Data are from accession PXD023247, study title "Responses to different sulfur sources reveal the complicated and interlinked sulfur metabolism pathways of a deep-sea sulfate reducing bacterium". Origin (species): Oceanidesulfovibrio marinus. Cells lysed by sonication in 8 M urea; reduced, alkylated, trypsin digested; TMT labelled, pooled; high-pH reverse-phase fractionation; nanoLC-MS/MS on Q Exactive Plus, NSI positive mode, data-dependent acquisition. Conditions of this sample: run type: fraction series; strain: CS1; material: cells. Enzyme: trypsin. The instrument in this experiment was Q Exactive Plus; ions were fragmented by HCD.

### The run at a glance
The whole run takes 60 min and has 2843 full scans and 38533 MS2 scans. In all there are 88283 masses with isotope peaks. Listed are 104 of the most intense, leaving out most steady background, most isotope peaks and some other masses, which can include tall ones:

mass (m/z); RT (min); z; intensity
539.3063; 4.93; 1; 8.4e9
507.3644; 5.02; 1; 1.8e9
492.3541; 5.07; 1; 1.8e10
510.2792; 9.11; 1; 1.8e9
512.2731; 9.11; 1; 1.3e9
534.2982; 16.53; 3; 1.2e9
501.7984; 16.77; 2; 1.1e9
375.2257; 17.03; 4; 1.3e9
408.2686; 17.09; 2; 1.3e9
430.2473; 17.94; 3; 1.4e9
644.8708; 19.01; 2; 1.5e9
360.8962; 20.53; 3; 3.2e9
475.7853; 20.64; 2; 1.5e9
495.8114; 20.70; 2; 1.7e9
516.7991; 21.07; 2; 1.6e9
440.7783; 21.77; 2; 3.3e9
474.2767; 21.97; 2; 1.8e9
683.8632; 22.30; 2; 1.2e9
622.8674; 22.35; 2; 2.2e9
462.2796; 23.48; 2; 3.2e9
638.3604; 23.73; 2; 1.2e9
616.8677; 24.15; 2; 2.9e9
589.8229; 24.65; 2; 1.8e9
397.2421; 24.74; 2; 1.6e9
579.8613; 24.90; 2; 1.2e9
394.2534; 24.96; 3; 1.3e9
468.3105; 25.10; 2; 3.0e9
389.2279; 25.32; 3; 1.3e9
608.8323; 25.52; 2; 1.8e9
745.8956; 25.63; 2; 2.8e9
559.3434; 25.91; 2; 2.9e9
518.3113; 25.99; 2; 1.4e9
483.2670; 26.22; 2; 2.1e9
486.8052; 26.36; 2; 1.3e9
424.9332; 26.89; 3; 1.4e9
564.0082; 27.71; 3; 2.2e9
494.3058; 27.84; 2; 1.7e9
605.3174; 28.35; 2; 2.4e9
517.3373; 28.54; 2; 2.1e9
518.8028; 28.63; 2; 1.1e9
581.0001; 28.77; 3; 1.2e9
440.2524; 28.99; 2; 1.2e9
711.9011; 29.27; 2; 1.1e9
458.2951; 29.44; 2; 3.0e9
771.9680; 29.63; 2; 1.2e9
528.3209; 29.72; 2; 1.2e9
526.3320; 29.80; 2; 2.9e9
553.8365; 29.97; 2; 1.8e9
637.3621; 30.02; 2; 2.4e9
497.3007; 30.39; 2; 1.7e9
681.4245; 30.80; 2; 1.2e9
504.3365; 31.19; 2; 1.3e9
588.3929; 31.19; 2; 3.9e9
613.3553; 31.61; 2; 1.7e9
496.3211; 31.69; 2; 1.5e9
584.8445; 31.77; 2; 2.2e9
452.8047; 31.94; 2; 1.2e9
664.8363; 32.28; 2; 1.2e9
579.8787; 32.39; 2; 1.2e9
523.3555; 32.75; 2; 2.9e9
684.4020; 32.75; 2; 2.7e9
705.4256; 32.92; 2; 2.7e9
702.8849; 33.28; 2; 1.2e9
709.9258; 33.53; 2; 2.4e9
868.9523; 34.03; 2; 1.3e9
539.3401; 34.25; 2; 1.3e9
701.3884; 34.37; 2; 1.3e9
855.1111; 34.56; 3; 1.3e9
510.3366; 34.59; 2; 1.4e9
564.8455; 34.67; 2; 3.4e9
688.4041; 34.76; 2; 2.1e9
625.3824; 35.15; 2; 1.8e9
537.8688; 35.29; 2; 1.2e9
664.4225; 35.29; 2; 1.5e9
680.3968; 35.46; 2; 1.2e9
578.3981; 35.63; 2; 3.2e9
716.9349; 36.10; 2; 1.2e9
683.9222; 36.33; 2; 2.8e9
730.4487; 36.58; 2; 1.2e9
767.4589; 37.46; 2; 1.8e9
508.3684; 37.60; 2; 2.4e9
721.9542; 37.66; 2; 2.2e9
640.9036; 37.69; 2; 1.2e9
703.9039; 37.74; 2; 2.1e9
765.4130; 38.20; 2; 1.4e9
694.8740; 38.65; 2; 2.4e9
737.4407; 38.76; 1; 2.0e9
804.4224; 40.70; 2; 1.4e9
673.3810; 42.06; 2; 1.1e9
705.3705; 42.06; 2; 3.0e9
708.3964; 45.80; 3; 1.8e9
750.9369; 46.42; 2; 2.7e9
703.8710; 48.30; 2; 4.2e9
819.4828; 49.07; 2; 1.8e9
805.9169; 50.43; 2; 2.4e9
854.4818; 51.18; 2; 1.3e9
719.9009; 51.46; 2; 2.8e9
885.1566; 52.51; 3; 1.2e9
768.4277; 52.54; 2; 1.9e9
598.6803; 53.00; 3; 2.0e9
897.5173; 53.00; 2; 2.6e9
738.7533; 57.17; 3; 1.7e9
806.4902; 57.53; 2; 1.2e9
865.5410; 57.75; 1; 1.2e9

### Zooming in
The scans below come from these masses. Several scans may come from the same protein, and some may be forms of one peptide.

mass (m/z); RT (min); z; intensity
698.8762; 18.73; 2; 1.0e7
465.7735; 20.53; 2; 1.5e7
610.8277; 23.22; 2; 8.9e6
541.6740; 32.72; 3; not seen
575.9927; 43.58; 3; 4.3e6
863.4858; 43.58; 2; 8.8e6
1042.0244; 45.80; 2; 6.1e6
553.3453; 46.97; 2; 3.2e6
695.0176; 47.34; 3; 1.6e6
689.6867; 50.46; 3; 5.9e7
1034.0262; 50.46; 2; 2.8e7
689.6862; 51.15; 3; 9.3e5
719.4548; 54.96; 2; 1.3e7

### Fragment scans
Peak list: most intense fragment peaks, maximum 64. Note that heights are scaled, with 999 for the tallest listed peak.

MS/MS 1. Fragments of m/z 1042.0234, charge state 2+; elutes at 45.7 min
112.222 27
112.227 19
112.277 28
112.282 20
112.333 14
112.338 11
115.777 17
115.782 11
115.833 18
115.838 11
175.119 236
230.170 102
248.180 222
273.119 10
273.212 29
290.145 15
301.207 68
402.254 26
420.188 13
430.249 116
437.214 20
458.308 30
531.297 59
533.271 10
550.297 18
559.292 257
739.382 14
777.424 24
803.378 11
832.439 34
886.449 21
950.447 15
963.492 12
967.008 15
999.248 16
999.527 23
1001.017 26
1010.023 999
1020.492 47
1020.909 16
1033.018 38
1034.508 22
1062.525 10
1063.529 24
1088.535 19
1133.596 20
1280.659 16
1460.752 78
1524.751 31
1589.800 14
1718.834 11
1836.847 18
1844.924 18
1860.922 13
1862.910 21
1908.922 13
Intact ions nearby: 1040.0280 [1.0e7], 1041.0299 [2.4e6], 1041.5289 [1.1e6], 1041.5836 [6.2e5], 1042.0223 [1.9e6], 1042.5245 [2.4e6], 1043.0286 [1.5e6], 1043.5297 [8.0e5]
Sequence: [TMT6plex]-AEEPM[Oxidation]FIGGEQVLFDR
How sure: very strong, 99%
Interpreted peaks: p-CH4SO(2+) 1010.023; b3 559.292; y1 175.119; b2 430.249; cleaved tag 230.170; y13-CH4SO 1460.752; b1 301.207; a3 531.297; p-H2O(2+) 1033.018; y13 1524.751; a1 273.212; a2 402.254; b7 1063.529; y6 777.424; b7-CH4SO 999.527; b6-CH4SO 886.449; y10 1133.596; y3 437.214; b15-CH4SO 1844.924; y4 550.297; y11 1280.659; b6 950.447; y2 290.145; y14-CH4SO 1589.800; b5-CH4SO 739.382; y3-NH3 420.188; b15 1908.922; y8 963.492; y15-CH4SO 1718.834; b5 803.378; y4-NH3 533.271; y2-NH3 273.119

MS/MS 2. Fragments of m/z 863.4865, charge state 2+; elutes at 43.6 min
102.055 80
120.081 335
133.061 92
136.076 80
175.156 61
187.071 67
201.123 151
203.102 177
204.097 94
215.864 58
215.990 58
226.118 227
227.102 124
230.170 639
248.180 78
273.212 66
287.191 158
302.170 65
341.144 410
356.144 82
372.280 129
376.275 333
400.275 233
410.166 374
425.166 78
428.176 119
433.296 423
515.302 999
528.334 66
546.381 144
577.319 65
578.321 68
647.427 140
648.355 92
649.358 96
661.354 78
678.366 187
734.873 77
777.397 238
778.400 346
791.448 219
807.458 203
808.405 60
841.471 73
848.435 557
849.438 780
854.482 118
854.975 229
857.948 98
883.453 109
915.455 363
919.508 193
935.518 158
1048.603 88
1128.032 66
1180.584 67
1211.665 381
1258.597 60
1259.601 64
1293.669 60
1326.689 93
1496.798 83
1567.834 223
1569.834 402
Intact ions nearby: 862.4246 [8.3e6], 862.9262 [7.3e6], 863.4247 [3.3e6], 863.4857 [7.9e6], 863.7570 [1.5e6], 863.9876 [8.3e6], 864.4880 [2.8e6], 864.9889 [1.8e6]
Sequence: [TMT6plex]-GIDYLQC[Carbamidomethyl]TLGK[TMT6plex]
How sure: very strong, 99%
Interpreted peaks: b3 515.302; cleaved tag 230.170; y2 433.296; y8 1211.665; y1 376.275; b2 400.275; p-NH3(2+) 854.975; b5 791.448; y5 807.458; b6 919.508; b4 678.366; b1 287.191; y6 935.518; y3 546.381; y4 647.427; a2 372.280; p-H2O(2+) 854.482; y9 1326.689; y7 1048.603; imm(Y) 136.076; b8 1180.584; b9 1293.669

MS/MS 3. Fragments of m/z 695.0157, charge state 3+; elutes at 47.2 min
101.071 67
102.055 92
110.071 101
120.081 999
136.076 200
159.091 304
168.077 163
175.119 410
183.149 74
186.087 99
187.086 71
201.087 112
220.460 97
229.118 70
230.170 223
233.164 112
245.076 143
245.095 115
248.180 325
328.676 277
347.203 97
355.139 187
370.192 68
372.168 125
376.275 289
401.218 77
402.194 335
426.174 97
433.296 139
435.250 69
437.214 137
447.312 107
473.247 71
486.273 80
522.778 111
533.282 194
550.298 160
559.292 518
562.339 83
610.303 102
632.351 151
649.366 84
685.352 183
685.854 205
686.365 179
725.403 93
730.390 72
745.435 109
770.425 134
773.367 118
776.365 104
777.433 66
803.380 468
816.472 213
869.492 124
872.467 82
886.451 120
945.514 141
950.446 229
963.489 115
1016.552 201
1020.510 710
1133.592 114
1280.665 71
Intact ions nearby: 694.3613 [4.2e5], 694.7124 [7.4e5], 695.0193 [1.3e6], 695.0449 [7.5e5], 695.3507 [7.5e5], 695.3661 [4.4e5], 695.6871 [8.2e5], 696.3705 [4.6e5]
Same neutral mass as scan 1, in a different charge state, but 2 min later. The peaks in common include that scan's b5, b6, y1, y3, y4, y8, y10 and y11.
Sequence: [TMT6plex]-AEEPM[Oxidation]FIGGEQVLFDR
How sure: very strong, 99%
Interpreted peaks: imm(F) 120.081; y9 1020.510; b3 559.292; b5 803.380; y1 175.119; b6 950.446; cleaved tag 230.170; y4 550.298; y3 437.214; b6-CH4SO 886.451; int(PM[Oxidation]) 245.095; y8 963.489; y10 1133.592; imm(E) 102.055; y5 649.366; y8-H2O(2+) 473.247; y11 1280.665; imm(Q) 101.071

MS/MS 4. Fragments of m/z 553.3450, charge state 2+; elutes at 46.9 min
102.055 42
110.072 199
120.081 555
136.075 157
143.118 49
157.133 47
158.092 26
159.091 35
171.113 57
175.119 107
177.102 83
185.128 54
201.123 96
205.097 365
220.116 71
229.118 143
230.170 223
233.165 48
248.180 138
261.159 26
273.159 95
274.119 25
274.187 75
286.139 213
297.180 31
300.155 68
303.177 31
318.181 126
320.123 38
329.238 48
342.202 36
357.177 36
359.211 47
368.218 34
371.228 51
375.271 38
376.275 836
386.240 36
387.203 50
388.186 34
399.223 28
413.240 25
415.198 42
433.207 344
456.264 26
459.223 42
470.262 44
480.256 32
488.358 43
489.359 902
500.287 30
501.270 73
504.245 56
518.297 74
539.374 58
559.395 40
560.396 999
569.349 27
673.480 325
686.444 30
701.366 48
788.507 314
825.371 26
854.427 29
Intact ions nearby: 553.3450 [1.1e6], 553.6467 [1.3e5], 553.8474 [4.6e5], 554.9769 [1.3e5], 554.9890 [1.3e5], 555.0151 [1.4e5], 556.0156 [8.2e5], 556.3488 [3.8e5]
Sequence: FGLDLALK[TMT6plex]
How sure: very strong, 99%
Interpreted peaks: y3 560.396; y2 489.359; y1 376.275; imm(F) 120.081; b2 205.097; b4 433.207; y4 673.480; y5 788.507; cleaved tag 230.170; int(GLD) 286.139; int(LD) 229.118; b3 318.181; int(LD-CO) 201.123; a2 177.102; int(DLA) 300.155; int(GL) 171.113; int(LA) 185.128; int(GL-CO) 143.118; int(LA-CO) 157.133; b4-H2O 415.198; y5-NH3(2+) 386.240; int(LDL) 342.202; int(GLDL) 399.223; int(LDLA) 413.240

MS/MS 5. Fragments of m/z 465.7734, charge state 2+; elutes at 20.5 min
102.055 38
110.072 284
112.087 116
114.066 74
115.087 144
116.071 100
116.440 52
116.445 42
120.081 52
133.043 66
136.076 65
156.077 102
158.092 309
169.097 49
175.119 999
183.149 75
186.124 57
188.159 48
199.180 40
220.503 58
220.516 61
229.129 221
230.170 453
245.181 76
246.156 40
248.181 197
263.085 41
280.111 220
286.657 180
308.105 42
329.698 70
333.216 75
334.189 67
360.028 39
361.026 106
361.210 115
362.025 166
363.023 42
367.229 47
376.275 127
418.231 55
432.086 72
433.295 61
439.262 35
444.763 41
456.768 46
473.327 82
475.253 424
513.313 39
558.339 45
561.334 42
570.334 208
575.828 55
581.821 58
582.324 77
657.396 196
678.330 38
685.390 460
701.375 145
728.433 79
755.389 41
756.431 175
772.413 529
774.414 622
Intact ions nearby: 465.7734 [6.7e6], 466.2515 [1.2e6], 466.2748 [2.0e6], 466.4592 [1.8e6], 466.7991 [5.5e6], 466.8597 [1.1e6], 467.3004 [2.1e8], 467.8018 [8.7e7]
Sequence: [TMT6plex]-MGGPLAR
How sure: strong, 90%
Interpreted peaks: y1 175.119; b5 685.390; cleaved tag 230.170; b3 475.253; y1-NH3 158.092; y2-NH3 229.129; y6 570.334; a5 657.396; b6 756.431; imm(R-NH3) 112.087; b1 361.210; a6 728.433; a1 333.216; b2 418.231; p-H2O(2+) 456.768; y2 246.156; y5 513.313; y4-NH3 439.262

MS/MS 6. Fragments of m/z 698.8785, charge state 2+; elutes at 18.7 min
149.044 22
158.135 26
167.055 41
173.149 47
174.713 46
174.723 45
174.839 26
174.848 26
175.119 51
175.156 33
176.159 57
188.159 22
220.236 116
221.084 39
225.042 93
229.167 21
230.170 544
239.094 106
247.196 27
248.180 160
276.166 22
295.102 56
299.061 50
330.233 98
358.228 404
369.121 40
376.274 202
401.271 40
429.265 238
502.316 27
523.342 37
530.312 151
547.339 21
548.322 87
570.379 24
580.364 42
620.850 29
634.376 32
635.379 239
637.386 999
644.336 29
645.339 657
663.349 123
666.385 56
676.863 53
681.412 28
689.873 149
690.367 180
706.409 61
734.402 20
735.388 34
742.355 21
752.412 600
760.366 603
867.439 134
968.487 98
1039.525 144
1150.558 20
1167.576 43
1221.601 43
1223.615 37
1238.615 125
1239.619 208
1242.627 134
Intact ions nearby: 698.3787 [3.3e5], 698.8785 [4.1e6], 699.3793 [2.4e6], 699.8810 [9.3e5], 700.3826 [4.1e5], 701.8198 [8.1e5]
Sequence: [TMT6plex]-QASQ[Deamidated]DGFGK[TMT6plex]
How sure: very strong, 98%
Interpreted peaks: y4 637.386; b4 645.339; b5 760.366; y5 752.412; cleaved tag 230.170; b1 358.228; b2 429.265; y1 376.274; p-NH3(2+) 690.367; p-H2O(2+) 689.873; y8 1039.525; a1 330.233; y7 968.487; y3 580.364; a2 401.271; y5-NH3 735.388; b5-H2O 742.355; y5-H2O 734.402

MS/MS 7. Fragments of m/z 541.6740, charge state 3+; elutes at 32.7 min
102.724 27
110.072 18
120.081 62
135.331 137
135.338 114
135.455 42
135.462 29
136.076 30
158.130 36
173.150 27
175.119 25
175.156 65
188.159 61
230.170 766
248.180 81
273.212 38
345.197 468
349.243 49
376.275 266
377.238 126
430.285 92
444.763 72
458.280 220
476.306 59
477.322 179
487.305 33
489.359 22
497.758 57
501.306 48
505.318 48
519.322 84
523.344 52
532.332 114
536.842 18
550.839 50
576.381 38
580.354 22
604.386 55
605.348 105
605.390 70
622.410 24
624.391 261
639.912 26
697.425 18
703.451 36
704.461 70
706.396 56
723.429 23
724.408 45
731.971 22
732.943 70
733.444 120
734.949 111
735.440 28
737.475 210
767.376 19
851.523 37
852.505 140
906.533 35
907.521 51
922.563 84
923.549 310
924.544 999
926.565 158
Sequence: [TMT6plex]-DK[TMT6plex]GELVFK[TMT6plex]
How sure: very strong, 98%
Interpreted peaks: cleaved tag 230.170; b1 345.197; y1 376.275; b4(2+) 444.763; y3-NH3 605.390; imm(F) 120.081; y2 523.344; b6(2+) 550.839; b5(2+) 501.306; y7(2+) 639.912; y3 622.410

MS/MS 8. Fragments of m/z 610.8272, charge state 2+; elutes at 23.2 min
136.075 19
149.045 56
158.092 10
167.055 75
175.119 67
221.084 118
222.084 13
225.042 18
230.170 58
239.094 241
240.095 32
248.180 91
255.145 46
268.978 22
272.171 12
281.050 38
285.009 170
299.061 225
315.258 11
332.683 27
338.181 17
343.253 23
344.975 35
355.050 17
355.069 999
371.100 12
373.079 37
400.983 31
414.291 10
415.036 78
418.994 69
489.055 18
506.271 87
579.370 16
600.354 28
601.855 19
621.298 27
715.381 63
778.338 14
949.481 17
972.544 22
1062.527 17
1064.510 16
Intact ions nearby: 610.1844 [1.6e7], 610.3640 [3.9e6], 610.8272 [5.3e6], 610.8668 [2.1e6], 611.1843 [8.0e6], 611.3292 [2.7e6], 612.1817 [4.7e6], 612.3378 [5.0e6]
Sequence: [TMT6plex]-LAADDYAPR
How sure: strong, 90%
Interpreted peaks: y4 506.271; y1 175.119; b5 715.381; cleaved tag 230.170; y2-NH3 255.145; b4 600.354; y5 621.298; b1 343.253; imm(Y) 136.075; b7 949.481; y2 272.171; a1 315.258; y1-NH3 158.092; b2 414.291

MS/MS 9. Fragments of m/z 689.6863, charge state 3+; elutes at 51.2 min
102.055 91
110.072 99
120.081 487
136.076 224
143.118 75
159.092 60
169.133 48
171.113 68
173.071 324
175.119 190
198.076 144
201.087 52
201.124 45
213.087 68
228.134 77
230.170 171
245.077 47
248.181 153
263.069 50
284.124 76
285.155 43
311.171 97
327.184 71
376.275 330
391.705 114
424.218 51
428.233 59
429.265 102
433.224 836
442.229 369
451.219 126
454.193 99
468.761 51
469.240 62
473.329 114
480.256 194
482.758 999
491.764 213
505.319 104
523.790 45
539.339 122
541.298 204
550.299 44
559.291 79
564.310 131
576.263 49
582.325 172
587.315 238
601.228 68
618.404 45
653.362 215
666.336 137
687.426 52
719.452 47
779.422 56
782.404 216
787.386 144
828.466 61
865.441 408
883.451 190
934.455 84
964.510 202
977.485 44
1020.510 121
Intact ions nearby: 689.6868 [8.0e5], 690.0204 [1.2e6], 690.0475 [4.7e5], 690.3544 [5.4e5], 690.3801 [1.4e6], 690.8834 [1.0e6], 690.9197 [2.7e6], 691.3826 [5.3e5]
Compared with scan 3, this peptide measures about 15.99 Da lighter. Shared peaks include scan 3's b3, y1, y4 and y9. Shifted by that mass: scan 3's b5 to 787.386, b6 to 934.455.
Sequence: [TMT6plex]-AEEPMFIGGEQVLFDR
How sure: strong, 90%
Interpreted peaks: imm(F) 120.081; y1 175.119; cleaved tag 230.170; b5 787.386; y9 1020.510; imm(E) 102.055; b6 934.455; b3 559.291; y4 550.299

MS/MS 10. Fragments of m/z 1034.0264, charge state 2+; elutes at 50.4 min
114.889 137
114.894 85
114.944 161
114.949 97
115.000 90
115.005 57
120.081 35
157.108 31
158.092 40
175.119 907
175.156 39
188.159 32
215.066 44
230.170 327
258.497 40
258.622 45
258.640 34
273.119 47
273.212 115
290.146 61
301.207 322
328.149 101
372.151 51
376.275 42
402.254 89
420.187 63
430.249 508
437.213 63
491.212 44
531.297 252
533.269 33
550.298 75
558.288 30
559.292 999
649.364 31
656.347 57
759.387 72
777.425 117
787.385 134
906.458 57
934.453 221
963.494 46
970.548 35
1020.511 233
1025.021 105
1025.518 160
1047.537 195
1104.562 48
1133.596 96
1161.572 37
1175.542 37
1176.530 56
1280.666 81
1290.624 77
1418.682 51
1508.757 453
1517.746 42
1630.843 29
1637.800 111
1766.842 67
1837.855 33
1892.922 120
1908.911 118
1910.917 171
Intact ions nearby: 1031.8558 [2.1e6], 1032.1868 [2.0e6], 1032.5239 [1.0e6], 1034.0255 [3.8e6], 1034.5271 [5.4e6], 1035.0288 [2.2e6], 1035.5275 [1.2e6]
The same neutral mass as scan 9, at another charge. Shared peaks include scan 9's b3, b5, b6, y1, y4 and y9.
Sequence: [TMT6plex]-AEEPMFIGGEQVLFDR
How sure: very strong, 99%
Interpreted peaks: b3 559.292; y1 175.119; b2 430.249; y13 1508.757; cleaved tag 230.170; b1 301.207; a3 531.297; y9 1020.511; b6 934.453; b7 1047.537; p-NH3(2+) 1025.518; b5 787.385; b15 1892.922; y6 777.425; a1 273.212; y14 1637.800; p-H2O(2+) 1025.021; y10 1133.596; a2 402.254; y11 1280.666; b10 1290.624; y4 550.298; a5 759.387; y15 1766.842; y3 437.213; y3-NH3 420.187; y2 290.146; b4 656.347; a6 906.458; int(GGEQ) 372.151; b11 1418.682; b8 1104.562; y2-NH3 273.119; y8 963.494; b12 1517.746; y1-NH3 158.092; b9 1161.572; imm(F) 120.081; y4-NH3 533.269; y5 649.364; y1-H2O 157.108; b13 1630.843

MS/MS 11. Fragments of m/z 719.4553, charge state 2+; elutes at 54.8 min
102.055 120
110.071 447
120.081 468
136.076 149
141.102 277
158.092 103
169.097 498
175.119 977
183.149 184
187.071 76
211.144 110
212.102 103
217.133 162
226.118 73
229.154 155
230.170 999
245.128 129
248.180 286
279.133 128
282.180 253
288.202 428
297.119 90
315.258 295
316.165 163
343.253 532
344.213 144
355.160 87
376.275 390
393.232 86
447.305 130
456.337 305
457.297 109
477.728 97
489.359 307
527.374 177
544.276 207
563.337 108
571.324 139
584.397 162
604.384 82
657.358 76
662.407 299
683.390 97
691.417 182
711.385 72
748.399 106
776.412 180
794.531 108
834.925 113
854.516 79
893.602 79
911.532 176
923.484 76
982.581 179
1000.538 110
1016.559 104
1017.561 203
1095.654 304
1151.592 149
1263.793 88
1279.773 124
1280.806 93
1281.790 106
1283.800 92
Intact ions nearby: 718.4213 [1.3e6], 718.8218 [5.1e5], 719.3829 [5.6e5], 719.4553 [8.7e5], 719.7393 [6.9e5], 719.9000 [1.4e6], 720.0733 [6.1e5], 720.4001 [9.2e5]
Sequence: [TMT6plex]-ILAGPLVALADR
How sure: very strong, 99%
Interpreted peaks: cleaved tag 230.170; y1 175.119; b1 343.253; b2 456.337; y11 1095.654; a1 315.258; y10 982.581; b3 527.374; y9 911.532; b4 584.397; b6 794.531; y1-NH3 158.092; b11 1263.793; b7 893.602; y8 854.516; int(AGP) 226.118

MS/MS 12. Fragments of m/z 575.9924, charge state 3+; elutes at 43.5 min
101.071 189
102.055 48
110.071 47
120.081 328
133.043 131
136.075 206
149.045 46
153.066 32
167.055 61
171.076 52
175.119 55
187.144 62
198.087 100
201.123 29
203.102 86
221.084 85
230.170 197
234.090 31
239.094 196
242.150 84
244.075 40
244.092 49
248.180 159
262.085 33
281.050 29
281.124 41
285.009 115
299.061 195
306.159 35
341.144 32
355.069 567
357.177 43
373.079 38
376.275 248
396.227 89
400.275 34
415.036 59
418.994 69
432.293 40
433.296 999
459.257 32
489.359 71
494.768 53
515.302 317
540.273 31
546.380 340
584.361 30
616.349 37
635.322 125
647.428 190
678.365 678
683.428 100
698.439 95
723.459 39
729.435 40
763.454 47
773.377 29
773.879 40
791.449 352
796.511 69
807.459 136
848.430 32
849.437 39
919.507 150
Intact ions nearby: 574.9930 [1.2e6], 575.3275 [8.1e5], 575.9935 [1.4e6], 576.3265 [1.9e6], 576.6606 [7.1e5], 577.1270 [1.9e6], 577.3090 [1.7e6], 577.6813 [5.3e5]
Same neutral mass as scan 2, in a different charge state and at about the same time. Recurring here: that scan's b4, b5, b6, y1, y2, y3, y4 and y5.
Sequence: [TMT6plex]-GIDYLQC[Carbamidomethyl]TLGK[TMT6plex]
How sure: very strong, 99%
Interpreted peaks: y2 433.296; b4 678.365; b5 791.449; y3 546.380; b3 515.302; y1 376.275; imm(Y) 136.075; cleaved tag 230.170; y4 647.428; imm(Q) 101.071; b6 919.507; y5 807.459; imm(C(cam)) 133.043; int(LQ) 242.150; a5 763.454; int(C[Carbamidomethyl]T-H2O) 244.075; b2 400.275; int(C[Carbamidomethyl]T) 262.085; y6-H2O(2+) 459.257; int(C[Carbamidomethyl]T-CO) 234.090

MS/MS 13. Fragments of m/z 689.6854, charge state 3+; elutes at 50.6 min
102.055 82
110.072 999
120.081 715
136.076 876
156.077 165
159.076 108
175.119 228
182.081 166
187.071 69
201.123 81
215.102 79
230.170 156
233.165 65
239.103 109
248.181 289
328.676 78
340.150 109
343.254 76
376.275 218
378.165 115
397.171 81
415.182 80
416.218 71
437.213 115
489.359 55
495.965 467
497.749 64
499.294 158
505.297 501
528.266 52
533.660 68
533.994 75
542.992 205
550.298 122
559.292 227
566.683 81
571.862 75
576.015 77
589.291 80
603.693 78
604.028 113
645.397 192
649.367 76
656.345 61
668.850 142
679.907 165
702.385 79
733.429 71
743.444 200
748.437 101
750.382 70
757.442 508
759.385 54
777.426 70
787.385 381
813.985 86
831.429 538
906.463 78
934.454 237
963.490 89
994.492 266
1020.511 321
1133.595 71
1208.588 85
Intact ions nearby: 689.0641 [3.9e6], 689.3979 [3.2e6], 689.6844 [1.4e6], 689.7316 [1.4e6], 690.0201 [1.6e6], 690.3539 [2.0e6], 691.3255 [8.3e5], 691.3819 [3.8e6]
Same precursor as scan 9. Shared peaks include that scan's b3, b5, b6, y1, y4 and y9.
Sequence: [TMT6plex]-AEEPMFIGGEQVLFDR
How sure: very strong, 99%
Interpreted peaks: imm(F) 120.081; b5 787.385; y9 1020.511; b6 934.454; y1 175.119; b3 559.292; cleaved tag 230.170; y4 550.298; y3 437.213; y8 963.490; imm(E) 102.055; y7 906.463; y5 649.367; y10 1133.595; y6 777.426; b4 656.345; a5 759.385

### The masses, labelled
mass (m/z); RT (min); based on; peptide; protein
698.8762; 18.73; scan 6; [TMT6plex]-QASQ[Deamidated]DGFGK[TMT6plex]; NAD(P)-dependent oxidoreductase (A0A6P1ZEQ8)
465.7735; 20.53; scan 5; [TMT6plex]-MGGPLAR; NAD(P)-dependent oxidoreductase (A0A6P1ZEQ8)
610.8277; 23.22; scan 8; [TMT6plex]-LAADDYAPR; NAD(P)-dependent oxidoreductase (A0A6P1ZEQ8)
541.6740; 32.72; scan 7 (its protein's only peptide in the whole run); [TMT6plex]-DK[TMT6plex]GELVFK[TMT6plex]; Tfp pilus assembly protein PilF (A0A6P1ZPP2) (rests on one peptide)
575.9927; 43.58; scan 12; [TMT6plex]-GIDYLQC[Carbamidomethyl]TLGK[TMT6plex]; NAD(P)-dependent oxidoreductase (A0A6P1ZEQ8)
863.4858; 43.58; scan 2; [TMT6plex]-GIDYLQC[Carbamidomethyl]TLGK[TMT6plex]; NAD(P)-dependent oxidoreductase (A0A6P1ZEQ8)
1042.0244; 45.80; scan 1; [TMT6plex]-AEEPM[Oxidation]FIGGEQVLFDR; NAD(P)-dependent oxidoreductase (A0A6P1ZEQ8)
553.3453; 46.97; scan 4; FGLDLALK[TMT6plex]; NAD(P)-dependent oxidoreductase (A0A6P1ZEQ8)
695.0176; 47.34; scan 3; [TMT6plex]-AEEPM[Oxidation]FIGGEQVLFDR; NAD(P)-dependent oxidoreductase (A0A6P1ZEQ8)
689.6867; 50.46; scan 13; [TMT6plex]-AEEPMFIGGEQVLFDR; NAD(P)-dependent oxidoreductase (A0A6P1ZEQ8)
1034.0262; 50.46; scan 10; [TMT6plex]-AEEPMFIGGEQVLFDR; NAD(P)-dependent oxidoreductase (A0A6P1ZEQ8)
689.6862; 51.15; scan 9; [TMT6plex]-AEEPMFIGGEQVLFDR; NAD(P)-dependent oxidoreductase (A0A6P1ZEQ8)
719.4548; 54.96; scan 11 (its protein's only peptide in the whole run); [TMT6plex]-ILAGPLVALADR; prmA (rests on one peptide)

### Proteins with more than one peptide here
- Scans 1, 2, 3, 4, 5, 6, 8, 9, 10, 12 and 13: 6 peptides of NAD(P)-dependent oxidoreductase (DQK91_14375, A0A6P1ZEQ8). These scans cover residues 11-17, 113-123, 131-146, 222-238 and 266-274 of its 286 residues.